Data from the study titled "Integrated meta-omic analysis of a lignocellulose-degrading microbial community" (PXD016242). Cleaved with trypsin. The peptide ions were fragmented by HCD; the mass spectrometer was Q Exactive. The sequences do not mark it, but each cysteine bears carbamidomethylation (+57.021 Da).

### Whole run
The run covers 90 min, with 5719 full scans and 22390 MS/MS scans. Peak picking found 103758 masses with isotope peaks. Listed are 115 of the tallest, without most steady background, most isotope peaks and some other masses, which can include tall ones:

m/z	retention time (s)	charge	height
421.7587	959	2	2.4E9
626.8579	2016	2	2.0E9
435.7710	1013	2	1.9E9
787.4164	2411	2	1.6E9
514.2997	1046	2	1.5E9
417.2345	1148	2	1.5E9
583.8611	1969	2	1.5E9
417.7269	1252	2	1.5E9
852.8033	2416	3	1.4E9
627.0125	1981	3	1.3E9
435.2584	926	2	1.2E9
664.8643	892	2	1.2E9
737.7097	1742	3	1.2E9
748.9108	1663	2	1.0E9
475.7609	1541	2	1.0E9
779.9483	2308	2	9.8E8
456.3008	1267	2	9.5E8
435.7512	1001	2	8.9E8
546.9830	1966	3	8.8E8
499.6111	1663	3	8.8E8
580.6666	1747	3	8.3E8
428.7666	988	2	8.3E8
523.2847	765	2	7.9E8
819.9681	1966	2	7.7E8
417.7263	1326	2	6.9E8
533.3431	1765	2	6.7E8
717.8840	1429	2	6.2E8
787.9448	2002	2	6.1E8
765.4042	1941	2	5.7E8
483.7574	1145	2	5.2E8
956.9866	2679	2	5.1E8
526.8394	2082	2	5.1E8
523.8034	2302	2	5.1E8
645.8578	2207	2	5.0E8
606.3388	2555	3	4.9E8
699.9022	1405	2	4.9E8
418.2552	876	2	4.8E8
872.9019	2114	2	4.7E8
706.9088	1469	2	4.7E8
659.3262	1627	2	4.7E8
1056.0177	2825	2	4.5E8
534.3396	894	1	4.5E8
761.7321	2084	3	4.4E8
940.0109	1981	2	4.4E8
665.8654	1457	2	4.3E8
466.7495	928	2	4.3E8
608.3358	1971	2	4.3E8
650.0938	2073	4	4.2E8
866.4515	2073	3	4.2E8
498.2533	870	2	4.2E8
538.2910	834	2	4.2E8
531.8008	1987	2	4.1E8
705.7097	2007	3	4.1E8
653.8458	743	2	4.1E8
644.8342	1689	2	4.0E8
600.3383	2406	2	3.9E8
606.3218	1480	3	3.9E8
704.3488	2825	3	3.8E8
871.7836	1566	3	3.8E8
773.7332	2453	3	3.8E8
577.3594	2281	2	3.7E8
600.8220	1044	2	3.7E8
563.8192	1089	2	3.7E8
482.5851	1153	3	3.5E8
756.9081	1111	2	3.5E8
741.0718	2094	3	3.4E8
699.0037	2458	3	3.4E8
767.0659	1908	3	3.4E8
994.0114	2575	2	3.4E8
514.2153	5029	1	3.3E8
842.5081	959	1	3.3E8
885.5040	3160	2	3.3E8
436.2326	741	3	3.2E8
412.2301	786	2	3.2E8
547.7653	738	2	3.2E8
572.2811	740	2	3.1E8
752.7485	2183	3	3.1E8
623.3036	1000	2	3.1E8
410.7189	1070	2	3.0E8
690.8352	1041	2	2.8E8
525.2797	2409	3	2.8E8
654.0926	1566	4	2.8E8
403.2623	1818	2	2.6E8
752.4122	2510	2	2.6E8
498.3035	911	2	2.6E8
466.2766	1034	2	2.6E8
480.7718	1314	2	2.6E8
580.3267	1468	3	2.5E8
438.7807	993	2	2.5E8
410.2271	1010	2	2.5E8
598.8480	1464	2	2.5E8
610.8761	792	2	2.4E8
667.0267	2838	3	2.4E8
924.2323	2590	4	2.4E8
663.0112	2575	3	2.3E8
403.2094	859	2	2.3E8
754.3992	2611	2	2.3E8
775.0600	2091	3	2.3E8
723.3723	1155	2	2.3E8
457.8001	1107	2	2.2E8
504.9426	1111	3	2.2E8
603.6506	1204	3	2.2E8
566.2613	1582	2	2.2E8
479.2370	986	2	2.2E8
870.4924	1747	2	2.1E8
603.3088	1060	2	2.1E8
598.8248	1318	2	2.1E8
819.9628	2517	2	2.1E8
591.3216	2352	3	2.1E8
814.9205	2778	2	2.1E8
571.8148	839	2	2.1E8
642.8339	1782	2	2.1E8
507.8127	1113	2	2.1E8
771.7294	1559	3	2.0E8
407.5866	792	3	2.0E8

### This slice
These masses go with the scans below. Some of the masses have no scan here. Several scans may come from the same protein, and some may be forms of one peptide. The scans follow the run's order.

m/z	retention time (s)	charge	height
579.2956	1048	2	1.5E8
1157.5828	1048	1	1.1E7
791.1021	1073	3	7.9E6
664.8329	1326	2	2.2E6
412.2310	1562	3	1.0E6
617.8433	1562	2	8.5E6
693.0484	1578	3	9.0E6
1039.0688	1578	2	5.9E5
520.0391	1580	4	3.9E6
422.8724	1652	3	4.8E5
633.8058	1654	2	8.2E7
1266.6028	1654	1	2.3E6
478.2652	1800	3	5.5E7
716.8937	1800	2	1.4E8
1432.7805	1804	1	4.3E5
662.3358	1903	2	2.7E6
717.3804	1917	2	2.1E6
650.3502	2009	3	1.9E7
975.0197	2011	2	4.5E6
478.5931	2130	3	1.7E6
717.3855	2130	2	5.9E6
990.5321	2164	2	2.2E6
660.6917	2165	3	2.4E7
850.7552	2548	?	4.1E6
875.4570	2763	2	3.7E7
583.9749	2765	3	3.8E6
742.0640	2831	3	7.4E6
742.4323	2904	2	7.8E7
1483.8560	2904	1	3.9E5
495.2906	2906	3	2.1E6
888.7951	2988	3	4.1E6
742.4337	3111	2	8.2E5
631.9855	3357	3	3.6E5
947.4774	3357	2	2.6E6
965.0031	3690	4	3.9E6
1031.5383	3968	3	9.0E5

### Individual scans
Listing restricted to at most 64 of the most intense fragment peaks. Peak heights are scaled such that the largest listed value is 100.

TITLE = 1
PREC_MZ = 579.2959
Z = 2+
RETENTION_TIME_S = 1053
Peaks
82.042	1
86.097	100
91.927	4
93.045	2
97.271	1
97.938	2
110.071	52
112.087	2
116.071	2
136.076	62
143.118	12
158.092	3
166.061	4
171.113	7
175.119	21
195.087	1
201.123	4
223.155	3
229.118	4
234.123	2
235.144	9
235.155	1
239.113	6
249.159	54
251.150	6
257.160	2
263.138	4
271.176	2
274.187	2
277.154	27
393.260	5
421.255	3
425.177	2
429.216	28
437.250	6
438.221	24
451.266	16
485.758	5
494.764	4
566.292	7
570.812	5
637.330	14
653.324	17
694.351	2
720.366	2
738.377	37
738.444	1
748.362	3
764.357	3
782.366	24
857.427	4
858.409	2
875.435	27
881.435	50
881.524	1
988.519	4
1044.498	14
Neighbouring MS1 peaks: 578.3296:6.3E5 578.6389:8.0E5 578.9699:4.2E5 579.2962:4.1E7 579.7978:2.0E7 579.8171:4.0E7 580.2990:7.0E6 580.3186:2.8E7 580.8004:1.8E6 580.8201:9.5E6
Candidate peptides:
- IYVESEYVR - 0.99
From: Branched-chain-amino-acid aminotransferase (Cthe_0856, A3DDR1, Acetivibrio thermocellus)
Peak identities: 175.119 y1, 274.187 y2, 437.250 y3, 566.292 y4, 653.324 y5, 782.366 y6, 881.435 y7, 1044.498 y8, 277.154 b2, 158.092 y1-NH3, 257.160 y2-NH3, 764.357 y6-H2O, 249.159 a2, 201.123 int. VE-CO, 229.118 int. VE, 235.144 int. YV-CO, 263.138 int. YV, 86.097 imm. L/I, 112.087 imm. R-NH3, 136.076 imm. Y
Looks chimeric with: GLIHTADYLR [z=2] - 171.113 b2, 421.255 b4, 451.266 y3, 637.330 y5, 738.377 y6, 875.435 y7, 988.519 y8

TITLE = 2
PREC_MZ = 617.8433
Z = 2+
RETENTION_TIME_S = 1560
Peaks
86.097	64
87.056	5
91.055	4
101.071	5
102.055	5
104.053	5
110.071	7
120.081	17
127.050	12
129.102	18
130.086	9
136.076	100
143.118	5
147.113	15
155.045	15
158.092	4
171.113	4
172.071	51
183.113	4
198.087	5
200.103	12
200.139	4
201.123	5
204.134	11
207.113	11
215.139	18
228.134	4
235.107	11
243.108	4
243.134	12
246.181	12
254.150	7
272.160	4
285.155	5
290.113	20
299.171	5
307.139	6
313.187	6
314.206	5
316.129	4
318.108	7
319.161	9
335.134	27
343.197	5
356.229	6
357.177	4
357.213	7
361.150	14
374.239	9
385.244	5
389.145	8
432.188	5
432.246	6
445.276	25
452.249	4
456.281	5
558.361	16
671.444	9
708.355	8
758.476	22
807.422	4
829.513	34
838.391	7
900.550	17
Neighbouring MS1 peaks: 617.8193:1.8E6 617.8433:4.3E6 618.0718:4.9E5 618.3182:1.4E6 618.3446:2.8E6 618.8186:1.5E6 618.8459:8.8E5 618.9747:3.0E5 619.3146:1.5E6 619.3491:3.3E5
Candidate peptides:
- GNYAASLIAQVK - 0.99
From: Branched-chain-amino-acid aminotransferase (Cthe_0856, A3DDR1, Acetivibrio thermocellus)
Peak identities: 147.113 y1, 246.181 y2, 374.239 y3, 445.276 y4, 558.361 y5, 671.444 y6, 758.476 y7, 829.513 y8, 900.550 y9, 172.071 b2, 335.134 b3, 129.102 y1-H2O, 130.086 y1-NH3, 356.229 y3-H2O, 357.213 y3-NH3, 155.045 b2-NH3, 318.108 b3-NH3, 389.145 b4-NH3, 307.139 a3, 183.113 int. SL-H2O, 200.103 int. AQ, 200.139 int. QV-CO, 201.123 int. SL, 207.113 int. YA-CO, 228.134 int. QV, 235.107 int. YA, 254.150 int. ASL-H2O, 272.160 int. ASL, 299.171 int. AQV, 313.187 int. IAQ, 314.206 int. SLI, 343.197 int. AASL, 385.244 int. ASLI, 86.097 imm. L/I, 87.056 imm. N, 101.071 imm. Q, 136.076 imm. Y

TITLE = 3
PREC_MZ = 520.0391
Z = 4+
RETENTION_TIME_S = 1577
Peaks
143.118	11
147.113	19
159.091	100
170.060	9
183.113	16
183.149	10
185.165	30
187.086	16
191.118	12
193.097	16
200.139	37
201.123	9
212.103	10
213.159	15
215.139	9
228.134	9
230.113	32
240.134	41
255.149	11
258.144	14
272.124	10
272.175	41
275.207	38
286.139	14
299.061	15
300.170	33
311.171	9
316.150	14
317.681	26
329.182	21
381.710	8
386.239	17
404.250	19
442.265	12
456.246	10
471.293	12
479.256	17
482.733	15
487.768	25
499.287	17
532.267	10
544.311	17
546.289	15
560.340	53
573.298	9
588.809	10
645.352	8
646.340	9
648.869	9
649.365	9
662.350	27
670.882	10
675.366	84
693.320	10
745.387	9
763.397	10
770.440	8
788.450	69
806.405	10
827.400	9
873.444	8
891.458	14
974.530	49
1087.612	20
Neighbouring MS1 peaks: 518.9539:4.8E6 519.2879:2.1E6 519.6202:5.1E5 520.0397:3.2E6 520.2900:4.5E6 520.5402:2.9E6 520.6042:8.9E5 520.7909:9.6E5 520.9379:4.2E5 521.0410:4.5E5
Candidate peptides:
- AKELGYTQVLWLDGVEKK - 0.99
From: Branched-chain-amino-acid aminotransferase (Cthe_0856, A3DDR1, Acetivibrio thermocellus)
Peak identities: 147.113 y1, 275.207 y2, 404.250 y3, 560.340 y5, 675.366 y6, 788.450 y7, 974.530 y8, 487.768 y8^2+, 1087.612 y9, 544.311 y9^2+, 200.139 b2, 329.182 b3, 442.265 b4, 499.287 b5, 662.350 b6, 763.397 b7, 891.458 b8, 645.352 b11^2+, 386.239 y3-H2O, 770.440 y7-H2O, 479.256 y8-NH3^2+, 648.869 y11-H2O^2+, 649.365 y11-NH3^2+, 183.113 b2-NH3, 311.171 b3-H2O, 745.387 b7-H2O, 873.444 b8-H2O, 471.293 a5, 185.165 int. VL-CO, 212.103 int. TQ-H2O, 213.159 int. VL, 228.134 int. QV, 230.113 int. TQ, 240.134 int. KE-H2O, 258.144 int. KE, 272.124 int. DGV, 272.175 int. LW-CO, 286.139 int. LDG, 300.170 int. LW, 159.091 imm. W

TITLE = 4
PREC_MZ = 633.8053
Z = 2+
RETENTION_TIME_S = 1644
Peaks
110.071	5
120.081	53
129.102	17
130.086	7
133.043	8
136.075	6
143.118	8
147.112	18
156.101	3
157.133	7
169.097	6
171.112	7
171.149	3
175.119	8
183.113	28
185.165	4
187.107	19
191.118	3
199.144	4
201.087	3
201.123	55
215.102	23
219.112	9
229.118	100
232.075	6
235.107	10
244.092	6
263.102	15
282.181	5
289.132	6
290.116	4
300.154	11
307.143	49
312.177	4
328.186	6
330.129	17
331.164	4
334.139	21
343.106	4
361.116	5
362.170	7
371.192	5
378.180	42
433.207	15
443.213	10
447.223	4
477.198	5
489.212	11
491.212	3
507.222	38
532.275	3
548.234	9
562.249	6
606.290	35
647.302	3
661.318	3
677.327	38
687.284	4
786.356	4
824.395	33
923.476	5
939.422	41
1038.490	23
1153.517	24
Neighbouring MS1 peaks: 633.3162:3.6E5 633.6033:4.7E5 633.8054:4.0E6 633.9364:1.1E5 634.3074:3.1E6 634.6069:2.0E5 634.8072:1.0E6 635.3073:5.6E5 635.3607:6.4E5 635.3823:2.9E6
Candidate peptides:
- IDVDFAVEACK - 0.99
From: Branched-chain-amino-acid aminotransferase (Cthe_0856, A3DDR1, Acetivibrio thermocellus)
Peak identities: 147.112 y1, 307.143 y2, 378.180 y3, 507.222 y4, 606.290 y5, 677.327 y6, 824.395 y7, 939.422 y8, 1038.490 y9, 1153.517 y10, 229.118 b2, 328.186 b3, 443.213 b4, 661.318 b6, 129.102 y1-H2O, 130.086 y1-NH3, 289.132 y2-H2O, 290.116 y2-NH3, 489.212 y4-H2O, 201.123 a2, 143.118 int. AV-CO, 171.112 int. AV, 187.107 int. DV-CO, 191.118 int. FA-CO, 201.087 int. EA, 215.102 int. DV, 219.112 int. FA, 232.075 int. AC, 235.107 int. DF-CO, 263.102 int. DF, 300.154 int. AVE, 330.129 int. DVD, 334.139 int. DFA, 343.106 int. EAC-H2O, 361.116 int. EAC, 362.170 int. VDF, 371.192 int. AVEA, 433.207 int. VDFA, 447.223 int. FAVE, 477.198 int. DVDF, 120.081 imm. F, 133.043 imm. C(cam)

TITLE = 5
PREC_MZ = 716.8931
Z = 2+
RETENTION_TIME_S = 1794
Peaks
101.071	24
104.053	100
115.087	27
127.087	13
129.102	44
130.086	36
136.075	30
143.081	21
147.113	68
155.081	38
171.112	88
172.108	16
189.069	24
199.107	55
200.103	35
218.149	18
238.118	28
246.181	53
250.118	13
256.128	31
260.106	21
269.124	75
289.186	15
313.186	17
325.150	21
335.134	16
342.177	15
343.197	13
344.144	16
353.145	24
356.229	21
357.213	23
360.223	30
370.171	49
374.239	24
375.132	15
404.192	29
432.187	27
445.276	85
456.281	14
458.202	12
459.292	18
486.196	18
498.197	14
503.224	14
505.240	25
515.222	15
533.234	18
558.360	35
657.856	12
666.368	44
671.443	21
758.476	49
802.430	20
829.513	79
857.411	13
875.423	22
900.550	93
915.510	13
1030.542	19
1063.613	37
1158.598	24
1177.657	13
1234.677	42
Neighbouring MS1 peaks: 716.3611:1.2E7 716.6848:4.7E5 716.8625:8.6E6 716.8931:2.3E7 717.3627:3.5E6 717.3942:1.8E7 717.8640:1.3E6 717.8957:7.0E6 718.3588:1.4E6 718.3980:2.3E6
Relative to scan 2, the neutral mass is about 198.10 Da heavier. Shared peaks include scan 2's y2, y3, y4, y5, y6, y7, y8 and y9. Shifted by that mass: that scan's b2 to 370.171 (b4 here), b3 to 533.234 (b5 here).
Candidate peptides:
- TPGNYAASLIAQVK - 0.99
From: Branched-chain-amino-acid aminotransferase (Cthe_0856, A3DDR1, Acetivibrio thermocellus)
Peak identities: 147.113 y1, 246.181 y2, 374.239 y3, 445.276 y4, 558.360 y5, 671.443 y6, 758.476 y7, 829.513 y8, 900.550 y9, 1063.613 y10, 1177.657 y11, 1234.677 y12, 666.368 y13^2+, 199.107 b2, 256.128 b3, 370.171 b4, 533.234 b5, 875.423 b9, 129.102 y1-H2O, 130.086 y1-NH3, 356.229 y3-H2O, 357.213 y3-NH3, 657.856 y13-NH3^2+, 238.118 b3-H2O, 353.145 b4-NH3, 515.222 b5-H2O, 857.411 b9-H2O, 171.112 a2, 342.177 a4, 505.240 a5, 115.087 int. AA-CO, 127.087 int. PG-CO, 143.081 int. AA, 155.081 int. PG, 172.108 int. AQ-CO, 200.103 int. AQ, 269.124 int. PGN, 313.186 int. IAQ, 335.134 int. GNY, 343.197 int. AASL, 432.187 int. PGNY, 503.224 int. PGNYA, 101.071 imm. Q, 136.075 imm. Y

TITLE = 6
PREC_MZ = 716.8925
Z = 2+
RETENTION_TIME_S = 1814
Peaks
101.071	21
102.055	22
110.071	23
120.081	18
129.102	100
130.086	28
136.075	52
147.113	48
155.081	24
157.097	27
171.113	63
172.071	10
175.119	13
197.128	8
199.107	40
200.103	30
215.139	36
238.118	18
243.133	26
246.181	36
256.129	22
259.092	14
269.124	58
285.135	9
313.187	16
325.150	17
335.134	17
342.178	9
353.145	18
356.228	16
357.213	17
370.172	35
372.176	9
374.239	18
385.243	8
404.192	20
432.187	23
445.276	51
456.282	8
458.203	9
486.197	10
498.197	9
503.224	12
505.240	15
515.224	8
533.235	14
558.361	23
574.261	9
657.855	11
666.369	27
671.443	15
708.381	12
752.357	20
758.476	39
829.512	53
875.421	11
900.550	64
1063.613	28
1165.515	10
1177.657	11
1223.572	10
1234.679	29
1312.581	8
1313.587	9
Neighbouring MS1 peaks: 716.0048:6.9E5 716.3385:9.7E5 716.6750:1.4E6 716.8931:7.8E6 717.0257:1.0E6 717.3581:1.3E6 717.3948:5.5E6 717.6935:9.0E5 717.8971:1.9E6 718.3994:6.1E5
The same precursor as scan 5 and at about the same time. The peaks in common include that scan's y6, y7, y8, y9, y10, y11, y12 and y13^2+.
Candidate peptides:
- TPGNYAASLIAQVK - 0.99
From: Branched-chain-amino-acid aminotransferase (Cthe_0856, A3DDR1, Acetivibrio thermocellus)
Peak identities: 147.113 y1, 246.181 y2, 374.239 y3, 445.276 y4, 558.361 y5, 671.443 y6, 758.476 y7, 829.512 y8, 900.550 y9, 1063.613 y10, 1177.657 y11, 1234.679 y12, 666.369 y13^2+, 199.107 b2, 256.129 b3, 370.172 b4, 533.235 b5, 875.421 b9, 129.102 y1-H2O, 130.086 y1-NH3, 356.228 y3-H2O, 357.213 y3-NH3, 657.855 y13-NH3^2+, 238.118 b3-H2O, 353.145 b4-NH3, 515.224 b5-H2O, 171.113 a2, 342.178 a4, 505.240 a5, 708.381 precursor-NH3^2+, 155.081 int. PG, 172.071 int. GN, 200.103 int. AQ, 269.124 int. PGN, 313.187 int. IAQ, 335.134 int. GNY, 385.243 int. ASLI, 432.187 int. PGNY, 503.224 int. PGNYA, 574.261 int. PGNYAA, 101.071 imm. Q, 136.075 imm. Y

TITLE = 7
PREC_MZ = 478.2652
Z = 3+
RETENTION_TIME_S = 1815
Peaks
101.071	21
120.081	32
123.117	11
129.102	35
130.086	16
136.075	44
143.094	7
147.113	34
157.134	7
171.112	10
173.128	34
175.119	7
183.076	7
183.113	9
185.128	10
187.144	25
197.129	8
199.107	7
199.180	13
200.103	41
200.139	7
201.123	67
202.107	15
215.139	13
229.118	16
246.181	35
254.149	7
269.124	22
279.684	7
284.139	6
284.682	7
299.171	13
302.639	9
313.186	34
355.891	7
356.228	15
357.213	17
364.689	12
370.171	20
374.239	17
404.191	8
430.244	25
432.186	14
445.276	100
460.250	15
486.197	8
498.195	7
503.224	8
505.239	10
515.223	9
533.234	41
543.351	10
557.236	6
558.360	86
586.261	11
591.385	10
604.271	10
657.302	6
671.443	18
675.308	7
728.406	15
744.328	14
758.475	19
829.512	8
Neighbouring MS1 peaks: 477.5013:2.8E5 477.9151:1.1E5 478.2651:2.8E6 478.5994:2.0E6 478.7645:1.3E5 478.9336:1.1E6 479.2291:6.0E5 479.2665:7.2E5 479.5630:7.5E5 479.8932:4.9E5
Same neutral mass as scan 5, in a different charge state and at about the same time. The peaks in common include scan 5's y1, y2, y3, y4, y5, y6, y7 and y8.
Candidate peptides:
- TPGNYAASLIAQVK - 0.99
From: Branched-chain-amino-acid aminotransferase (Cthe_0856, A3DDR1, Acetivibrio thermocellus)
Peak identities: 147.113 y1, 246.181 y2, 374.239 y3, 445.276 y4, 558.360 y5, 279.684 y5^2+, 671.443 y6, 758.475 y7, 829.512 y8, 199.107 b2, 370.171 b4, 533.234 b5, 604.271 b6, 675.308 b7, 129.102 y1-H2O, 130.086 y1-NH3, 356.228 y3-H2O, 357.213 y3-NH3, 515.223 b5-H2O, 586.261 b6-H2O, 657.302 b7-H2O, 744.328 b8-H2O, 171.112 a2, 505.239 a5, 157.134 int. IA-CO, 173.128 int. SL-CO, 183.113 int. SL-H2O, 185.128 int. IA, 200.103 int. AQ, 201.123 int. SL, 269.124 int. PGN, 299.171 int. AQV, 313.186 int. IAQ, 432.186 int. PGNY, 503.224 int. PGNYA, 101.071 imm. Q, 136.075 imm. Y

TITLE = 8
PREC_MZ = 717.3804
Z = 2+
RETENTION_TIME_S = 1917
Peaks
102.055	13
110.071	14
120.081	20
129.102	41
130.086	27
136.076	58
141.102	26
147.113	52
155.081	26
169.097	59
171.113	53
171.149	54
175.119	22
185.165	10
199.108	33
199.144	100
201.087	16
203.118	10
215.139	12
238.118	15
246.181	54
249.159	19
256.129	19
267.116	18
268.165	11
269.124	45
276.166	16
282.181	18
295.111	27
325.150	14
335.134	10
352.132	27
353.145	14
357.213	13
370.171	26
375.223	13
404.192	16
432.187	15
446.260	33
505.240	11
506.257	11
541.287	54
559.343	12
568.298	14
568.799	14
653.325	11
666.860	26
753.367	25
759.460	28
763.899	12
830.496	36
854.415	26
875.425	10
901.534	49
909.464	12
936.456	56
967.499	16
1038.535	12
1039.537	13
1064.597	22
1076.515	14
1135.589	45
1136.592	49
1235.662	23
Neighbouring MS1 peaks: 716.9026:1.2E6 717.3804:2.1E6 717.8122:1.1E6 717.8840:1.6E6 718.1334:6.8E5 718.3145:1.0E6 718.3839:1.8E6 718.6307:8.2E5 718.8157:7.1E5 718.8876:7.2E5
Relative to scan 7, the neutral mass is about 0.97 Da heavier. Shared peaks include that scan's b2, b4, y1 and y2. Moved by the same mass: scan 7's y4 to 446.260, y5 to 559.343, y7 to 759.460, y8 to 830.496.
Candidate peptides:
- TPGNYAASLIAQ[+0.9840]VK - 0.90
From: Branched-chain-amino-acid aminotransferase (Cthe_0856, A3DDR1, Acetivibrio thermocellus)
Peak identities: 147.113 y1, 246.181 y2, 375.223 y3, 446.260 y4, 559.343 y5, 759.460 y7, 830.496 y8, 901.534 y9, 1064.597 y10, 1235.662 y12, 666.860 y13^2+, 199.108 b2, 256.129 b3, 370.171 b4, 875.425 b9, 129.102 y1-H2O, 130.086 y1-NH3, 357.213 y3-H2O, 238.118 b3-H2O, 353.145 b4-NH3, 171.113 a2, 269.124 int. PGN, 335.134 int. GNY, 432.187 int. PGNY, 136.076 imm. Y

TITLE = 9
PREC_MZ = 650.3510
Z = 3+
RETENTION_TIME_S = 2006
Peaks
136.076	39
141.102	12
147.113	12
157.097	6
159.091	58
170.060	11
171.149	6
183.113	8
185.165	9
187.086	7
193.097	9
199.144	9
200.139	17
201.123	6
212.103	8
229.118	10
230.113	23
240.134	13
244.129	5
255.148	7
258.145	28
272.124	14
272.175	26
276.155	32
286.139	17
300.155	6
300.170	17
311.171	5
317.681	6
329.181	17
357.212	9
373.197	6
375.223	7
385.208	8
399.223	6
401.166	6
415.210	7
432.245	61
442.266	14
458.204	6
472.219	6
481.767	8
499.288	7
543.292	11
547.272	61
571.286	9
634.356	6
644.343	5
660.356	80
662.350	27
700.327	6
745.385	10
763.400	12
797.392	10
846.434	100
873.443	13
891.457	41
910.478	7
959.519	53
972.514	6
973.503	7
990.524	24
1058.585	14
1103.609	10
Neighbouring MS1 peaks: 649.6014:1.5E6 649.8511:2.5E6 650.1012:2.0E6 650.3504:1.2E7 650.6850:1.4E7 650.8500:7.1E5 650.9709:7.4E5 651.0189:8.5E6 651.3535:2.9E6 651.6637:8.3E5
Compared with scan 3, the neutral mass is about 128.10 Da lighter. Recurring here: scan 3's b2, b3, b4, b5, b6, b7, b8 and y1. Shifted by that mass: that scan's y3 to 276.155 (y2 here), y5 to 432.245 (y4 here), y6 to 547.272 (y5 here), y7 to 660.356 (y6 here), y8 to 846.434 (y7 here).
Candidate peptides:
- AKELGYTQVLWLDGVEK - 0.99
From: Branched-chain-amino-acid aminotransferase (Cthe_0856, A3DDR1, Acetivibrio thermocellus)
Peak identities: 147.113 y1, 276.155 y2, 375.223 y3, 432.245 y4, 547.272 y5, 660.356 y6, 846.434 y7, 959.519 y8, 1058.585 y9, 200.139 b2, 329.181 b3, 442.266 b4, 499.288 b5, 662.350 b6, 763.400 b7, 891.457 b8, 990.524 b9, 1103.609 b10, 258.145 y2-H2O, 357.212 y3-H2O, 415.210 y7-NH3^2+, 183.113 b2-NH3, 311.171 b3-H2O, 745.385 b7-H2O, 373.197 b7-H2O^2+, 873.443 b8-H2O, 972.514 b9-H2O, 973.503 b9-NH3, 634.356 a6, 157.097 int. GV, 201.123 int. LD-CO, 212.103 int. TQ-H2O, 229.118 int. LD, 230.113 int. TQ, 272.124 int. DGV, 272.175 int. LW-CO, 286.139 int. LDG, 300.155 int. ELG, 300.170 int. LW, 385.208 int. LDGV, 401.166 int. DGVE, 472.219 int. WLDG, 136.076 imm. Y, 159.091 imm. W

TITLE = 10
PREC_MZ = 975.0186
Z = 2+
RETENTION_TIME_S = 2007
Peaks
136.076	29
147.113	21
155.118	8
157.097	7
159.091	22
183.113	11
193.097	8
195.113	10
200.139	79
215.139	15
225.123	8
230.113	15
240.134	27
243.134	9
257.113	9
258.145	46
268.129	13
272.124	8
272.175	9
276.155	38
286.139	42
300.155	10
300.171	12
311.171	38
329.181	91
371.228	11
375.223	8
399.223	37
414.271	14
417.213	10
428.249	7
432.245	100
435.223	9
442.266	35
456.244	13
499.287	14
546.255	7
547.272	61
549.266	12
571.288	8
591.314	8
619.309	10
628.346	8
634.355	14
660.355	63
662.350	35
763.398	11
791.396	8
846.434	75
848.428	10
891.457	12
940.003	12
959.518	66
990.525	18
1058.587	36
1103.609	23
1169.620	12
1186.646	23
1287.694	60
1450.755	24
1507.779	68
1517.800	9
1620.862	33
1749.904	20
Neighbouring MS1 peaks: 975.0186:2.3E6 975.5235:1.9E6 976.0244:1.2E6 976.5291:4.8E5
The same neutral mass as scan 9, in a different charge state and at about the same time. The peaks in common include scan 9's y2, y3, y4, y5, y6, y7, y8 and y9.
Candidate peptides:
- AKELGYTQVLWLDGVEK - 0.99
From: Branched-chain-amino-acid aminotransferase (Cthe_0856, A3DDR1, Acetivibrio thermocellus)
Peak identities: 147.113 y1, 276.155 y2, 375.223 y3, 432.245 y4, 547.272 y5, 660.355 y6, 846.434 y7, 959.518 y8, 1058.587 y9, 1186.646 y10, 1287.694 y11, 1450.755 y12, 1507.779 y13, 1620.862 y14, 1749.904 y15, 200.139 b2, 329.181 b3, 442.266 b4, 499.287 b5, 662.350 b6, 763.398 b7, 891.457 b8, 990.525 b9, 1103.609 b10, 1517.800 b13, 258.145 y2-H2O, 1169.620 y10-NH3, 183.113 b2-NH3, 311.171 b3-H2O, 414.271 a4, 634.355 a6, 157.097 int. GV, 215.139 int. EL-CO, 225.123 int. EL-H2O, 230.113 int. TQ, 243.134 int. EL, 272.124 int. DGV, 272.175 int. LW-CO, 286.139 int. LDG, 300.155 int. ELG, 300.171 int. LW, 371.228 int. KEL, 428.249 int. KELG, 435.223 int. LGYT, 136.076 imm. Y, 159.091 imm. W

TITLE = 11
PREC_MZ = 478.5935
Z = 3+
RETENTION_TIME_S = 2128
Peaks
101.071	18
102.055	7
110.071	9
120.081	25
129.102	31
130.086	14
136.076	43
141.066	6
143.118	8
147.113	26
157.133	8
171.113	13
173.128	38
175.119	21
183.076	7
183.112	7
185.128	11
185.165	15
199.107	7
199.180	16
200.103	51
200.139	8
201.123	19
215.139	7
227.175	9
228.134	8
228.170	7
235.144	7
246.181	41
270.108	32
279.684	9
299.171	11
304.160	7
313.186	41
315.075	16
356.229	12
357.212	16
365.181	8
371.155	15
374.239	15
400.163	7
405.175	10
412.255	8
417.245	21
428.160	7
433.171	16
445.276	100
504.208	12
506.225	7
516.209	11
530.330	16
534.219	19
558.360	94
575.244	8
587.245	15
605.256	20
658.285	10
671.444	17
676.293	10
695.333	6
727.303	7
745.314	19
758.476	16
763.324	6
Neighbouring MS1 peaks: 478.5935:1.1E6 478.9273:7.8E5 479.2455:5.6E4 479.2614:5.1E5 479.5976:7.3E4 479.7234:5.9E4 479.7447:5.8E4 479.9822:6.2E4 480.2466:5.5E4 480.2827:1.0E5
Same neutral mass as scan 8, at another charge, but 4 min later. A modification may sit on another residue here, which would move the fragments between the two sites. Shared peaks include that scan's b2, y1 and y2.
Candidate peptides:
- TPGN[+0.9840]YAASLIAQVK - 0.98
From: Branched-chain-amino-acid aminotransferase (Cthe_0856, A3DDR1, Acetivibrio thermocellus)
Peak identities: 147.113 y1, 246.181 y2, 374.239 y3, 445.276 y4, 558.360 y5, 279.684 y5^2+, 671.444 y6, 758.476 y7, 199.107 b2, 371.155 b4, 534.219 b5, 605.256 b6, 676.293 b7, 763.324 b8, 129.102 y1-H2O, 130.086 y1-NH3, 228.170 y2-H2O, 356.229 y3-H2O, 357.212 y3-NH3, 516.209 b5-H2O, 587.245 b6-H2O, 658.285 b7-H2O, 745.314 b8-H2O, 171.113 a2, 228.134 a3, 506.225 a5, 157.133 int. IA-CO, 173.128 int. SL-CO, 183.112 int. SL-H2O, 185.128 int. IA, 199.180 int. LI-CO, 200.103 int. AQ, 201.123 int. SL, 227.175 int. LI, 270.108 int. PGN[+0.9840], 299.171 int. AQV, 313.186 int. IAQ, 412.255 int. IAQV, 433.171 int. PGN[+0.9840]Y, 504.208 int. PGN[+0.9840]YA, 575.244 int. PGN[+0.9840]YAA, 101.071 imm. Q, 136.076 imm. Y

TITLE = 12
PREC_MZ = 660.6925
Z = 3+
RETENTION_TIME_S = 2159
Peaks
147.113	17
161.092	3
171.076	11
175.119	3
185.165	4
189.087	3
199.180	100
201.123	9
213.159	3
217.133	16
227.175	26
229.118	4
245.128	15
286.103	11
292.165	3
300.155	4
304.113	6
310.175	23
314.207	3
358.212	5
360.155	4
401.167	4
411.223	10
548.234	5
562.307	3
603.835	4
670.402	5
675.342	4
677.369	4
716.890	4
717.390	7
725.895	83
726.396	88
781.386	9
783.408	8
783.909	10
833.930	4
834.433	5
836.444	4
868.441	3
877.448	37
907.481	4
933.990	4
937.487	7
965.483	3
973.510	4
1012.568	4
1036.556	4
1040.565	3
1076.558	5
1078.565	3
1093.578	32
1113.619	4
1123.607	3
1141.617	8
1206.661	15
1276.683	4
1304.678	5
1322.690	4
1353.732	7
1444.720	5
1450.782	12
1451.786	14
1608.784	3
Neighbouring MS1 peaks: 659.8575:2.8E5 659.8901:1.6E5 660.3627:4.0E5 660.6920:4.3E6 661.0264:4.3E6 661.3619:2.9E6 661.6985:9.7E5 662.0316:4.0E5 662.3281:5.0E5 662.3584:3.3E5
Candidate peptides:
- IISTDPFLGVRPSWTYK - 0.99
From: Branched-chain-amino-acid aminotransferase (Cthe_0856, A3DDR1, Acetivibrio thermocellus)
Peak identities: 147.113 y1, 310.175 y2, 411.223 y3, 781.386 y6, 937.487 y7, 1036.556 y8, 1093.578 y9, 1206.661 y10, 603.835 y10^2+, 1353.732 y11, 677.369 y11^2+, 1450.782 y12, 725.895 y12^2+, 783.408 y13^2+, 833.930 y14^2+, 877.448 y15^2+, 933.990 y16^2+, 227.175 b2, 314.207 b3, 292.165 y2-H2O, 1076.558 y9-NH3, 716.890 y12-H2O^2+, 868.441 y15-H2O^2+, 199.180 a2, 161.092 int. ST-CO, 171.076 int. ST-H2O, 189.087 int. ST, 201.123 int. IS, 217.133 int. PF-CO, 245.128 int. PF, 286.103 int. STD-H2O, 304.113 int. STD, 358.212 int. PFL, 360.155 int. DPF, 401.167 int. STDP, 670.402 int. PFLGVR, 717.390 y12-H2O^2+ 13C, 726.396 y12^2+ 13C, 783.909 y13^2+ 13C, 834.433 y14^2+ 13C, 1451.786 y12 13C

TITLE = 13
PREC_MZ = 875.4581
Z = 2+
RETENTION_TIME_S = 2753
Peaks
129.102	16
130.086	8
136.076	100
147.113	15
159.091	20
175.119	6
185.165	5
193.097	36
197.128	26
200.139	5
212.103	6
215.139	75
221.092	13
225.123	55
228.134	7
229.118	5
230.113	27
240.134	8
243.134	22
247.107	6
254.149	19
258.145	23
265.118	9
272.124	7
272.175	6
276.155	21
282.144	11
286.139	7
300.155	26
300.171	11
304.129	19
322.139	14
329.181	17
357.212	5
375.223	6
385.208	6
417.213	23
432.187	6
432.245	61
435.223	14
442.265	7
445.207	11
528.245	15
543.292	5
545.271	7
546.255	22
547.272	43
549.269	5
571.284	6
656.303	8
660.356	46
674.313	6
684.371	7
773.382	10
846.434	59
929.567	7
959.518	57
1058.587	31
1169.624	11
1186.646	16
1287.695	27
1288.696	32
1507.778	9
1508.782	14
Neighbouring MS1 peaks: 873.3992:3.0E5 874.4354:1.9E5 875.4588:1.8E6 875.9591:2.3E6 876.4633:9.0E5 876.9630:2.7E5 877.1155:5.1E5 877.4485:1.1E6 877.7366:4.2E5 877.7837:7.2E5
Against scan 10, the neutral mass is about 199.12 Da lighter. Shared peaks include that scan's y5, y6, y7, y8, y9, y10, y11 and y13.
Candidate peptides:
- ELGYTQVLWLDGVEK - 0.99
From: Branched-chain-amino-acid aminotransferase (Cthe_0856, A3DDR1, Acetivibrio thermocellus)
Peak identities: 147.113 y1, 276.155 y2, 375.223 y3, 432.245 y4, 547.272 y5, 660.356 y6, 846.434 y7, 959.518 y8, 1058.587 y9, 1186.646 y10, 1287.695 y11, 1507.778 y13, 243.134 b2, 300.155 b3, 129.102 y1-H2O, 130.086 y1-NH3, 258.145 y2-H2O, 357.212 y3-H2O, 1169.624 y10-NH3, 225.123 b2-H2O, 282.144 b3-H2O, 445.207 b4-H2O, 546.255 b5-H2O, 674.313 b6-H2O, 773.382 b7-H2O, 215.139 a2, 193.097 int. GY-CO, 200.139 int. QV-CO, 212.103 int. TQ-H2O, 221.092 int. GY, 228.134 int. QV, 229.118 int. LD, 230.113 int. TQ, 247.107 int. YT-H2O, 265.118 int. YT, 272.124 int. DGV, 272.175 int. LW-CO, 286.139 int. LDG, 300.171 int. LW, 304.129 int. GYT-H2O, 322.139 int. GYT, 329.181 int. TQV, 385.208 int. LDGV, 435.223 int. LGYT, 442.265 int. TQVL, 136.076 imm. Y, 159.091 imm. W, 1288.696 y11 13C, 1508.782 y13 13C

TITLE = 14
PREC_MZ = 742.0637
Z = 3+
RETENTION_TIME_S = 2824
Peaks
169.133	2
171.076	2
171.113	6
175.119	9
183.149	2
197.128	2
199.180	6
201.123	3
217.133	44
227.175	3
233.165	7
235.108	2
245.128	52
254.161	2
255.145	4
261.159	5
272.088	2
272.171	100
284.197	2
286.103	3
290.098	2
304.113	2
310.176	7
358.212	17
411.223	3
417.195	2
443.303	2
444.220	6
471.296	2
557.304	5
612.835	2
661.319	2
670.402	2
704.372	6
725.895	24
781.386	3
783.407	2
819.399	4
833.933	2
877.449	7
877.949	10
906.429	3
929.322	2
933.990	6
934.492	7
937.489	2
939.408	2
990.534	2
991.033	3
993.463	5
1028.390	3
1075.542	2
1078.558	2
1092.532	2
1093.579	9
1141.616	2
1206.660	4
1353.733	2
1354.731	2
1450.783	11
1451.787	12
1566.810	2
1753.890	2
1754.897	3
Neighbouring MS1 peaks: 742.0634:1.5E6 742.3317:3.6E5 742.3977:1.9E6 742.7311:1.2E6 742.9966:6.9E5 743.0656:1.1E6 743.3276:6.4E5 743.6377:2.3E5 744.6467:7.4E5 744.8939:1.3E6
Compared with scan 12, this peptide measures about 244.11 Da heavier. The peaks in common include that scan's y10, y11, y12, y12^2+, y13^2+, y14^2+, y15^2+ and y16^2+. Shifted by that mass: that scan's b2 to 471.296 (b4 here).
Candidate peptides:
- PFIISTDPFLGVRPSWTYK - 0.99
From: Branched-chain-amino-acid aminotransferase (Cthe_0856, A3DDR1, Acetivibrio thermocellus)
Peak identities: 310.176 y2, 411.223 y3, 781.386 y6, 937.489 y7, 1093.579 y9, 1206.660 y10, 1353.733 y11, 1450.783 y12, 725.895 y12^2+, 783.407 y13^2+, 833.933 y14^2+, 1753.890 y15, 877.449 y15^2+, 933.990 y16^2+, 990.534 y17^2+, 245.128 b2, 358.212 b3, 471.296 b4, 217.133 a2, 443.303 a4, 171.113 int. LG, 199.180 int. II-CO, 201.123 int. IS, 227.175 int. II, 233.165 int. FI-CO, 254.161 int. RP, 261.159 int. FI, 286.103 int. STD-H2O, 304.113 int. STD, 417.195 int. ISTD, 670.402 int. PFLGVR, 877.949 y15^2+ 13C, 934.492 y16^2+ 13C, 991.033 y17^2+ 13C, 1354.731 y11 13C, 1451.787 y12 13C, 1754.897 y15 13C

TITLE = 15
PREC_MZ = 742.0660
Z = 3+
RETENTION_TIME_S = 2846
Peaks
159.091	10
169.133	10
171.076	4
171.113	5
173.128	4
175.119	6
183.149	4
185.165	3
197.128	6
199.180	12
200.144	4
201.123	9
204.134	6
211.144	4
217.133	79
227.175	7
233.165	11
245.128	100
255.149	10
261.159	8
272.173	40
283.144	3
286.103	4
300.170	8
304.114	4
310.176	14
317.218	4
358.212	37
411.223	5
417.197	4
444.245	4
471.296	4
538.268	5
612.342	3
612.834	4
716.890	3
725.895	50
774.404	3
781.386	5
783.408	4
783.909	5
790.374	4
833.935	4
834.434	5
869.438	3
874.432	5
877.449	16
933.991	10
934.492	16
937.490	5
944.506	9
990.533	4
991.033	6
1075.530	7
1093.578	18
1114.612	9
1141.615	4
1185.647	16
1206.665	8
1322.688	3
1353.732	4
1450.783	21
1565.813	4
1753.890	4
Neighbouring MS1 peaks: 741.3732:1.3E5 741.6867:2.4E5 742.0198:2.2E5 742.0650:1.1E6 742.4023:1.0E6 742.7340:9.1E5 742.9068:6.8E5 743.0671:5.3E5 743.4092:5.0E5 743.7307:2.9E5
Same precursor as scan 14 and at about the same time. Recurring here: scan 14's y12, y12^2+, y13^2+, y14^2+, y15, y15^2+, y16^2+ and y17^2+.
Candidate peptides:
- PFIISTDPFLGVRPSWTYK - 0.99
From: Branched-chain-amino-acid aminotransferase (Cthe_0856, A3DDR1, Acetivibrio thermocellus)
Peak identities: 310.176 y2, 411.223 y3, 781.386 y6, 937.490 y7, 1093.578 y9, 1206.665 y10, 1353.732 y11, 1450.783 y12, 725.895 y12^2+, 1565.813 y13, 783.408 y13^2+, 833.935 y14^2+, 1753.890 y15, 877.449 y15^2+, 933.991 y16^2+, 990.533 y17^2+, 245.128 b2, 358.212 b3, 471.296 b4, 774.404 b7, 716.890 y12-H2O^2+, 217.133 a2, 171.113 int. LG, 173.128 int. IS-CO, 199.180 int. II-CO, 201.123 int. IS, 227.175 int. II, 233.165 int. FI-CO, 261.159 int. FI, 286.103 int. STD-H2O, 304.114 int. STD, 417.197 int. ISTD, 159.091 imm. W, 783.909 y13^2+ 13C, 834.434 y14^2+ 13C, 934.492 y16^2+ 13C, 991.033 y17^2+ 13C

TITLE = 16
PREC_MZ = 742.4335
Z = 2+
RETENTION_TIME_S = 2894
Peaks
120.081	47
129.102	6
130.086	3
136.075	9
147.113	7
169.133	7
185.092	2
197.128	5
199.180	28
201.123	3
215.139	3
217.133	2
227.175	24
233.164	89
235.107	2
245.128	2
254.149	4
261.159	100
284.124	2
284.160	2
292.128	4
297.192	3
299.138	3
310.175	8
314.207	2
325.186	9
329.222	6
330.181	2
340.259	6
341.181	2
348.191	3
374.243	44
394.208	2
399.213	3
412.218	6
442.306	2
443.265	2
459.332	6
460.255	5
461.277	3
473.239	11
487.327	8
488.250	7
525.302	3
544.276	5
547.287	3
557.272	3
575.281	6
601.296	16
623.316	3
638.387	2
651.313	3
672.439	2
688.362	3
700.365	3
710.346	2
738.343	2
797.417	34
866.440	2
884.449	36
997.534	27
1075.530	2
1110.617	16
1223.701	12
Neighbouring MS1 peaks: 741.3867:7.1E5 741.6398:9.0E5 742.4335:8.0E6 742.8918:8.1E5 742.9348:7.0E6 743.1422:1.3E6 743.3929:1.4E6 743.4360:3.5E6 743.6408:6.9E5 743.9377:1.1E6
Candidate peptides:
- FIIILSPVGAYYK - 0.99
From: Branched-chain-amino-acid aminotransferase (Cthe_0856, A3DDR1, Acetivibrio thermocellus)
Peak identities: 147.113 y1, 310.175 y2, 473.239 y3, 544.276 y4, 601.296 y5, 700.365 y6, 797.417 y7, 399.213 y7^2+, 884.449 y8, 997.534 y9, 1110.617 y10, 1223.701 y11, 261.159 b2, 374.243 b3, 487.327 b4, 129.102 y1-H2O, 130.086 y1-NH3, 866.440 y8-H2O, 233.164 a2, 459.332 a4, 169.133 int. PV-CO, 185.092 int. SP, 197.128 int. PV, 199.180 int. II-CO, 201.123 int. LS, 227.175 int. II, 235.107 int. AY, 254.149 int. PVG, 284.160 int. SPV, 292.128 int. GAY, 314.207 int. ILS, 325.186 int. PVGA, 340.259 int. III, 341.181 int. SPVG, 488.250 int. PVGAY, 651.313 int. PVGAYY, 120.081 imm. F, 136.075 imm. Y

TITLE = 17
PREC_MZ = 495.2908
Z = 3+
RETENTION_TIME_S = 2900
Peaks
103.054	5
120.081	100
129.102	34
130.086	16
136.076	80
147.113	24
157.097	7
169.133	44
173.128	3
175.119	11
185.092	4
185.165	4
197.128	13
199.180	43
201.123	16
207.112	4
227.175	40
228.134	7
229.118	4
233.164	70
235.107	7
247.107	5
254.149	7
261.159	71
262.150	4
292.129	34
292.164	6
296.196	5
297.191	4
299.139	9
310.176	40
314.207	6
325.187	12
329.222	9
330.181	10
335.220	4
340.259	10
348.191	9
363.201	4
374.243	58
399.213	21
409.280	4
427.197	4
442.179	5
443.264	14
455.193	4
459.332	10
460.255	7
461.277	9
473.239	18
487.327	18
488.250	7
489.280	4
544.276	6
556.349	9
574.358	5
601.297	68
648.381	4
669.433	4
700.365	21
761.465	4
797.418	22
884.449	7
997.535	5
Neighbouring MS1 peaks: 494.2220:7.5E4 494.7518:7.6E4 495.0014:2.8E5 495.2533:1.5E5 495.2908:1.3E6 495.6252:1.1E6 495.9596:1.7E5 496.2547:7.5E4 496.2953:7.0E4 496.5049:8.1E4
Same neutral mass as scan 16, in a different charge state and at about the same time. The peaks in common include scan 16's y3, y4, y5, y6, y7, y7^2+, y8 and y9.
Candidate peptides:
- FIIILSPVGAYYK - 0.99
From: Branched-chain-amino-acid aminotransferase (Cthe_0856, A3DDR1, Acetivibrio thermocellus)
Peak identities: 147.113 y1, 310.176 y2, 473.239 y3, 544.276 y4, 601.297 y5, 700.365 y6, 797.418 y7, 399.213 y7^2+, 884.449 y8, 997.535 y9, 261.159 b2, 374.243 b3, 487.327 b4, 129.102 y1-H2O, 130.086 y1-NH3, 292.164 y2-H2O, 669.433 b6-H2O, 233.164 a2, 459.332 a4, 157.097 int. VG, 169.133 int. PV-CO, 173.128 int. LS-CO, 185.092 int. SP, 197.128 int. PV, 199.180 int. II-CO, 201.123 int. LS, 207.112 int. AY-CO, 227.175 int. II, 228.134 int. VGA, 235.107 int. AY, 254.149 int. PVG, 292.129 int. GAY, 296.196 int. ILS-H2O, 314.207 int. ILS, 325.187 int. PVGA, 340.259 int. III, 455.193 int. GAYY, 488.250 int. PVGAY, 120.081 imm. F, 136.076 imm. Y

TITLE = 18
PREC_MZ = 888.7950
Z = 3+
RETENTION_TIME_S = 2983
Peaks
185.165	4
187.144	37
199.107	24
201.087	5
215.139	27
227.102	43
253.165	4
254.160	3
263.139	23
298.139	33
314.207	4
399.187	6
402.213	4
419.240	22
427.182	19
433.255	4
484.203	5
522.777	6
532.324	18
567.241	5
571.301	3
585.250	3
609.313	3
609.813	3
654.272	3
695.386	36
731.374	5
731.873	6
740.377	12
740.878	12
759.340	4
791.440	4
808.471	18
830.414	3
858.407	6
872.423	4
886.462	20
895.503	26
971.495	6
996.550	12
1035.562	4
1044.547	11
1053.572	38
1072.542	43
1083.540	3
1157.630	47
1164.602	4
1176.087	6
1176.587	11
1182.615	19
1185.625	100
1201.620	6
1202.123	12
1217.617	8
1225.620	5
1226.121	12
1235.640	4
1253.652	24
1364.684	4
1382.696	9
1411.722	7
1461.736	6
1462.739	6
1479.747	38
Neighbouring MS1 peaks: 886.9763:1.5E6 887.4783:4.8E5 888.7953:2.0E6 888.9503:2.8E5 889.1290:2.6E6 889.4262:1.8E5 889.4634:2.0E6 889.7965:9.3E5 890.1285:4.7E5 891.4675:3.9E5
Candidate peptides:
- TLVSVDRDWIPEAEGTSLYIRPF - 0.99
From: Branched-chain-amino-acid aminotransferase (Cthe_0856, A3DDR1, Acetivibrio thermocellus)
Peak identities: 263.139 y2, 419.240 y3, 532.324 y4, 695.386 y5, 808.471 y6, 895.503 y7, 996.550 y8, 1053.572 y9, 1182.615 y10, 1253.652 y11, 1382.696 y12, 1479.747 y13, 740.377 y13^2+, 1176.087 y20^2+, 1225.620 y21^2+, 215.139 b2, 314.207 b3, 886.462 b8, 1072.542 b9, 1185.625 b10, 1411.722 b12, 1201.620 b21^2+, 402.213 y3-NH3, 791.440 y6-NH3, 1035.562 y9-H2O, 1164.602 y10-H2O, 1235.640 y11-H2O, 1364.684 y12-H2O, 1461.736 y13-H2O, 731.374 y13-H2O^2+, 187.144 a2, 1044.547 a9, 1157.630 a10, 199.107 int. PE-CO, 201.087 int. EA, 227.102 int. PE, 254.160 int. RP, 298.139 int. PEA, 427.182 int. PEAE, 433.255 int. YIR, 484.203 int. PEAEG, 571.301 int. RDWI, 585.250 int. PEAEGT, 731.873 y13-H2O^2+ 13C, 740.878 y13^2+ 13C, 1176.587 y20^2+ 13C, 1202.123 b21^2+ 13C, 1226.121 y21^2+ 13C, 1462.739 y13-H2O 13C

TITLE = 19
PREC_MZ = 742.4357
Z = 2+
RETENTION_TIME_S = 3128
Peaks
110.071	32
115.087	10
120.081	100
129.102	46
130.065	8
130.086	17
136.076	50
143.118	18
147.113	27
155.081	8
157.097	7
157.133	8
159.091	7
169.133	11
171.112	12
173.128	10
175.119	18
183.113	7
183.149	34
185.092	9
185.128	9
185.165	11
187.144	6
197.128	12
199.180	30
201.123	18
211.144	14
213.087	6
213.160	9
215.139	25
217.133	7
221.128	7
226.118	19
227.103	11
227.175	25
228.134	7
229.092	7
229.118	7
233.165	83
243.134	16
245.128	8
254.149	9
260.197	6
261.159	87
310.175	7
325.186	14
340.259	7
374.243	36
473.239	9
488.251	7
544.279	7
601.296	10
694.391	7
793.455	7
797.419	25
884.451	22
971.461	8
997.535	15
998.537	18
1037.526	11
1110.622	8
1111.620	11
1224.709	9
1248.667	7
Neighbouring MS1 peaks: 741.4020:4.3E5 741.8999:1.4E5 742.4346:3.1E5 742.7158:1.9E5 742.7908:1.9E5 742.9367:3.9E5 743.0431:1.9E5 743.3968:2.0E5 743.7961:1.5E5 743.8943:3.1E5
The same precursor as scan 16, but 4 min later. Recurring here: that scan's y2, y3, y4, y5, y7, y8, y9 and y10.
Candidate peptides:
- FIIILSPVGAYYK - 0.99
From: Branched-chain-amino-acid aminotransferase (Cthe_0856, A3DDR1, Acetivibrio thermocellus)
Peak identities: 147.113 y1, 310.175 y2, 473.239 y3, 544.279 y4, 601.296 y5, 797.419 y7, 884.451 y8, 997.535 y9, 1110.622 y10, 261.159 b2, 374.243 b3, 129.102 y1-H2O, 130.086 y1-NH3, 233.165 a2, 157.097 int. VG, 169.133 int. PV-CO, 173.128 int. LS-CO, 183.113 int. LS-H2O, 185.092 int. SP, 197.128 int. PV, 199.180 int. II-CO, 201.123 int. LS, 227.175 int. II, 228.134 int. VGA, 254.149 int. PVG, 325.186 int. PVGA, 340.259 int. III, 488.251 int. PVGAY, 120.081 imm. F, 136.076 imm. Y, 998.537 y9 13C

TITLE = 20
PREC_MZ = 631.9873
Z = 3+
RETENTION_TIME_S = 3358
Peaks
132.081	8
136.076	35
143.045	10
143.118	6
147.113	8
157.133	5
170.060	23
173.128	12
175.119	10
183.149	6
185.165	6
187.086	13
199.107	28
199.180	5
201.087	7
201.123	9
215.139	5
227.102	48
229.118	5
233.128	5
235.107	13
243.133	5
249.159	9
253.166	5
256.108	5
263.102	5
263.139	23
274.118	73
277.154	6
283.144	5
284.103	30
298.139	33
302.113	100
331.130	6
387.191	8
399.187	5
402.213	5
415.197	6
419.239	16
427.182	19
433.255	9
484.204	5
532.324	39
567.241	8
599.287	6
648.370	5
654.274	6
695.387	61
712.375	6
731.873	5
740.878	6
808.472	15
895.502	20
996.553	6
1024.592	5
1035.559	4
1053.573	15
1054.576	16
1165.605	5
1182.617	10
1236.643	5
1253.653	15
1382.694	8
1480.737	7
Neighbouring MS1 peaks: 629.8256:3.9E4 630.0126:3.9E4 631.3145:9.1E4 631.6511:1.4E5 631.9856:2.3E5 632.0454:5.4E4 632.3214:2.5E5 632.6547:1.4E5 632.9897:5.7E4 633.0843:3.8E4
Against scan 18, the neutral mass is about 770.42 Da lighter. The peaks in common include that scan's y5, y6, y7, y8, y9, y10, y11 and y12. Shifted by that mass: scan 18's b9 to 302.113 (b2 here), b10 to 415.197 (b3 here).
Candidate peptides:
- DWIPEAEGTSLYIRPF - 0.98
From: Branched-chain-amino-acid aminotransferase (Cthe_0856, A3DDR1, Acetivibrio thermocellus)
Peak identities: 263.139 y2, 419.239 y3, 532.324 y4, 695.387 y5, 808.472 y6, 895.502 y7, 996.553 y8, 1053.573 y9, 1182.617 y10, 1253.653 y11, 1382.694 y12, 302.113 b2, 415.197 b3, 402.213 y3-NH3, 1035.559 y9-H2O, 284.103 b2-H2O, 274.118 a2, 173.128 int. SL-CO, 199.107 int. PE-CO, 201.087 int. EA, 201.123 int. SL, 227.102 int. PE, 249.159 int. LY-CO, 277.154 int. LY, 298.139 int. PEA, 427.182 int. PEAE, 433.255 int. YIR, 484.204 int. PEAEG, 136.076 imm. Y, 1054.576 y9 13C

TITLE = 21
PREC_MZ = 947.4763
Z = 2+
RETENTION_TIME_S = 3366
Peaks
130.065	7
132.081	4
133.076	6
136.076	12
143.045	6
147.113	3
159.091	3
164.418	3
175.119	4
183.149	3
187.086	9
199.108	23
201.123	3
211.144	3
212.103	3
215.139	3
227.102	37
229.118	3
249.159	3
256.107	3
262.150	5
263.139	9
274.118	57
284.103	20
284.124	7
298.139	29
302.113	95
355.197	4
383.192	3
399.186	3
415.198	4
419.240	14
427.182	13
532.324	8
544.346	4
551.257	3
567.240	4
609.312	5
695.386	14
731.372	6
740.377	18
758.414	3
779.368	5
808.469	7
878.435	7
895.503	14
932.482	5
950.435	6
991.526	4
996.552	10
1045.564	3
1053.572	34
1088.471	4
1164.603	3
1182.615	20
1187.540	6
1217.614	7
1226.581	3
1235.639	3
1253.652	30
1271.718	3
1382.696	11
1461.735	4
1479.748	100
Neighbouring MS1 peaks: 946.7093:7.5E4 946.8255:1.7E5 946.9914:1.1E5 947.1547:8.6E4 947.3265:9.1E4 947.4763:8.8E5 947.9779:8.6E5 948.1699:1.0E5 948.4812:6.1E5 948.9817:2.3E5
Same neutral mass as scan 20, in a different charge state and at about the same time. Recurring here: that scan's y5, y6, y7, y8, y9, y10, y11 and y12.
Candidate peptides:
- DWIPEAEGTSLYIRPF - 0.99
From: Branched-chain-amino-acid aminotransferase (Cthe_0856, A3DDR1, Acetivibrio thermocellus)
Peak identities: 263.139 y2, 419.240 y3, 532.324 y4, 695.386 y5, 808.469 y6, 895.503 y7, 996.552 y8, 1053.572 y9, 1182.615 y10, 1253.652 y11, 1382.696 y12, 1479.748 y13, 740.377 y13^2+, 302.113 b2, 415.198 b3, 1164.603 y10-H2O, 1235.639 y11-H2O, 1461.735 y13-H2O, 731.372 y13-H2O^2+, 284.103 b2-H2O, 274.118 a2, 183.149 int. IP-CO, 199.108 int. PE-CO, 201.123 int. SL, 211.144 int. IP, 227.102 int. PE, 298.139 int. PEA, 427.182 int. PEAE, 136.076 imm. Y, 159.091 imm. W

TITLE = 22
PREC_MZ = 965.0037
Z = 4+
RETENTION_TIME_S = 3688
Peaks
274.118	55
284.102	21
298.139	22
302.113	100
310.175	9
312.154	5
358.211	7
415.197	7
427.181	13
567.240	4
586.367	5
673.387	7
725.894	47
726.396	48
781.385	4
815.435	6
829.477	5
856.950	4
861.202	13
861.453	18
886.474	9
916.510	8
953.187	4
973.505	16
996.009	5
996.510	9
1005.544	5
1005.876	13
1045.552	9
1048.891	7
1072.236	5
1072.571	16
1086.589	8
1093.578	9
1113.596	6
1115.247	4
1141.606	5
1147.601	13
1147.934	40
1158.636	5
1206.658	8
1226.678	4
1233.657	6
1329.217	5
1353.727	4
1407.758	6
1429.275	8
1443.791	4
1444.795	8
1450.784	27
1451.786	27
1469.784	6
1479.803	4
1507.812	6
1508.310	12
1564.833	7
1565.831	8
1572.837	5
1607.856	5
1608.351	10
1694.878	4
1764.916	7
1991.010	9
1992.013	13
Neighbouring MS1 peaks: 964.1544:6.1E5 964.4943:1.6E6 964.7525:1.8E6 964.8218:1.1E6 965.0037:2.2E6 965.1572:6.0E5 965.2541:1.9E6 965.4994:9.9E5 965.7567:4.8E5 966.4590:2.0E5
Candidate peptides:
- DWIPEAEGTSLYIRPFIISTDPFLGVRPSWTYK picked at isotope +2 - 0.90
From: Branched-chain-amino-acid aminotransferase (Cthe_0856, A3DDR1, Acetivibrio thermocellus)
Peak identities: 310.175 y2, 781.385 y6, 1093.578 y9, 1206.658 y10, 1353.727 y11, 1450.784 y12, 725.894 y12^2+, 1507.812 y26^2+, 1005.544 y26^3+, 1607.856 y28^2+, 1072.236 y28^3+, 1115.247 y29^3+, 1147.601 y30^3+, 302.113 b2, 415.197 b3, 284.102 b2-H2O, 274.118 a2, 298.139 int. PEA, 358.211 int. PFI, 427.181 int. PEAE, 726.396 y12^2+ 13C, 1005.876 y26^3+ 13C, 1072.571 y28^3+ 13C, 1147.934 y30^3+ 13C, 1451.786 y12 13C, 1508.310 y26^2+ 13C, 1608.351 y28^2+ 13C

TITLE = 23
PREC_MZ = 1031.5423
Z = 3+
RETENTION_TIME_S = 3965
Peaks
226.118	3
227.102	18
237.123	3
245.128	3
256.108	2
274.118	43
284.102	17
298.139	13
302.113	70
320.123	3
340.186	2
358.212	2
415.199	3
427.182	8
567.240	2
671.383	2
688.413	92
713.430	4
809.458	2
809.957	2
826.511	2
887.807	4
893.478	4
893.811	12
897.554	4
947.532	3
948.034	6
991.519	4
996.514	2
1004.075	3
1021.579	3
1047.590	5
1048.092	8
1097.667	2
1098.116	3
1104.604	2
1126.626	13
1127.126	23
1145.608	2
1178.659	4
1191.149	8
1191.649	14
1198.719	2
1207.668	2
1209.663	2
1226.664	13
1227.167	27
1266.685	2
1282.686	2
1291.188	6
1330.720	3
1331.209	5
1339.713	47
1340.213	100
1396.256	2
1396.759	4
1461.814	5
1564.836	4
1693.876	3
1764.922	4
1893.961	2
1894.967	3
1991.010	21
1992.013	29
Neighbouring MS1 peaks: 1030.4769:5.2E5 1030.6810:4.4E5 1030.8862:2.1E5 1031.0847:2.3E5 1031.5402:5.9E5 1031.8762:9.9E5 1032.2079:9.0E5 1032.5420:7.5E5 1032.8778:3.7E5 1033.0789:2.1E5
Compared with scan 20, the neutral mass is about 1198.66 Da heavier. Recurring here: scan 20's b2 and b3. Shifted by that mass: scan 20's y2 to 1461.814 (y13 here).
Candidate peptides:
- DWIPEAEGTSLYIRPFIISTDPFLGVR - 0.99
From: Branched-chain-amino-acid aminotransferase (Cthe_0856, A3DDR1, Acetivibrio thermocellus)
Peak identities: 688.413 y6, 991.519 y9, 1104.604 y10, 1461.814 y13, 809.458 y14^2+, 947.532 y16^2+, 1004.075 y17^2+, 1047.590 y18^2+, 1098.116 y19^2+, 1126.626 y20^2+, 1191.149 y21^2+, 1226.664 y22^2+, 1291.188 y23^2+, 1339.713 y24^2+, 893.478 y24^3+, 1396.256 y25^2+, 302.113 b2, 415.199 b3, 671.383 y6-NH3, 1331.209 y24-NH3^2+, 284.102 b2-H2O, 274.118 a2, 227.102 int. PE, 245.128 int. PF, 298.139 int. PEA, 340.186 int. IPE, 358.212 int. PFI, 427.182 int. PEAE, 809.957 y14^2+ 13C, 893.811 y24^3+ 13C, 948.034 y16^2+ 13C, 1048.092 y18^2+ 13C, 1127.126 y20^2+ 13C, 1191.649 y21^2+ 13C, 1227.167 y22^2+ 13C, 1340.213 y24^2+ 13C, 1396.759 y25^2+ 13C

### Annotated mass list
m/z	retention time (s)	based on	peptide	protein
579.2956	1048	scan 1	IYVESEYVR	Branched-chain-amino-acid aminotransferase (A3DDR1)
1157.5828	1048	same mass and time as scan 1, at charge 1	IYVESEYVR	Branched-chain-amino-acid aminotransferase (A3DDR1)
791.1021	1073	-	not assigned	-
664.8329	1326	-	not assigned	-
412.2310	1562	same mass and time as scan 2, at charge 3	GNYAASLIAQVK	Branched-chain-amino-acid aminotransferase (A3DDR1)
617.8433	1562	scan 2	GNYAASLIAQVK	Branched-chain-amino-acid aminotransferase (A3DDR1)
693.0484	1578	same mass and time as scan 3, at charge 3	AKELGYTQVLWLDGVEKK	Branched-chain-amino-acid aminotransferase (A3DDR1)
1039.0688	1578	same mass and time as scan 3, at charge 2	AKELGYTQVLWLDGVEKK	Branched-chain-amino-acid aminotransferase (A3DDR1)
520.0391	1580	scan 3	AKELGYTQVLWLDGVEKK	Branched-chain-amino-acid aminotransferase (A3DDR1)
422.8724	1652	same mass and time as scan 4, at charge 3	IDVDFAVEACK	Branched-chain-amino-acid aminotransferase (A3DDR1)
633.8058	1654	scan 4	IDVDFAVEACK	Branched-chain-amino-acid aminotransferase (A3DDR1)
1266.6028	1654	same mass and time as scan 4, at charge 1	IDVDFAVEACK	Branched-chain-amino-acid aminotransferase (A3DDR1)
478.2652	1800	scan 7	TPGNYAASLIAQVK	Branched-chain-amino-acid aminotransferase (A3DDR1)
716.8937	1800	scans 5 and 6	TPGNYAASLIAQVK	Branched-chain-amino-acid aminotransferase (A3DDR1)
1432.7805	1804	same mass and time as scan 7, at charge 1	TPGNYAASLIAQVK	Branched-chain-amino-acid aminotransferase (A3DDR1)
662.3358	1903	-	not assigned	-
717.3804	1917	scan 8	TPGNYAASLIAQ[+0.9840]VK	Branched-chain-amino-acid aminotransferase (A3DDR1)
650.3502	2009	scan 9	AKELGYTQVLWLDGVEK	Branched-chain-amino-acid aminotransferase (A3DDR1)
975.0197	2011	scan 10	AKELGYTQVLWLDGVEK	Branched-chain-amino-acid aminotransferase (A3DDR1)
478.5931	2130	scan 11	TPGN[+0.9840]YAASLIAQVK	Branched-chain-amino-acid aminotransferase (A3DDR1)
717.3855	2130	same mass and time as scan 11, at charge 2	TPGN[+0.9840]YAASLIAQVK	Branched-chain-amino-acid aminotransferase (A3DDR1)
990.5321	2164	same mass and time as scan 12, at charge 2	IISTDPFLGVRPSWTYK	Branched-chain-amino-acid aminotransferase (A3DDR1)
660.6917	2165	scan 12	IISTDPFLGVRPSWTYK	Branched-chain-amino-acid aminotransferase (A3DDR1)
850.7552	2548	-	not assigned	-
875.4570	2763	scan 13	ELGYTQVLWLDGVEK	Branched-chain-amino-acid aminotransferase (A3DDR1)
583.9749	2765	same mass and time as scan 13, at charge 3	ELGYTQVLWLDGVEK	Branched-chain-amino-acid aminotransferase (A3DDR1)
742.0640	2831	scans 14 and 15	PFIISTDPFLGVRPSWTYK	Branched-chain-amino-acid aminotransferase (A3DDR1)
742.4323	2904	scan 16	FIIILSPVGAYYK	Branched-chain-amino-acid aminotransferase (A3DDR1)
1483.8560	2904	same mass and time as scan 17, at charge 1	FIIILSPVGAYYK	Branched-chain-amino-acid aminotransferase (A3DDR1)
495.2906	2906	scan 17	FIIILSPVGAYYK	Branched-chain-amino-acid aminotransferase (A3DDR1)
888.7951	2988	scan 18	TLVSVDRDWIPEAEGTSLYIRPF	Branched-chain-amino-acid aminotransferase (A3DDR1)
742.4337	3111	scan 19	FIIILSPVGAYYK	Branched-chain-amino-acid aminotransferase (A3DDR1)
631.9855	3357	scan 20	DWIPEAEGTSLYIRPF	Branched-chain-amino-acid aminotransferase (A3DDR1)
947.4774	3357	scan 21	DWIPEAEGTSLYIRPF	Branched-chain-amino-acid aminotransferase (A3DDR1)
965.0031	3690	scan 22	DWIPEAEGTSLYIRPFIISTDPFLGVRPSWTYK picked at isotope +2	Branched-chain-amino-acid aminotransferase (A3DDR1)
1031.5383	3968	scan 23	DWIPEAEGTSLYIRPFIISTDPFLGVR	Branched-chain-amino-acid aminotransferase (A3DDR1)

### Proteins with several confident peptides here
- Scans 1, 2, 3, 4, 5, 6, 7, 8, 9, 10, 11, 12, 13, 14, 15, 16, 17, 18, 19, 20, 21, 22 and 23: 14 peptides of Branched-chain-amino-acid aminotransferase (Cthe_0856, A3DDR1, Acetivibrio thermocellus). These scans cover residues 107-170, 178-186 and 197-228 of its 356 residues.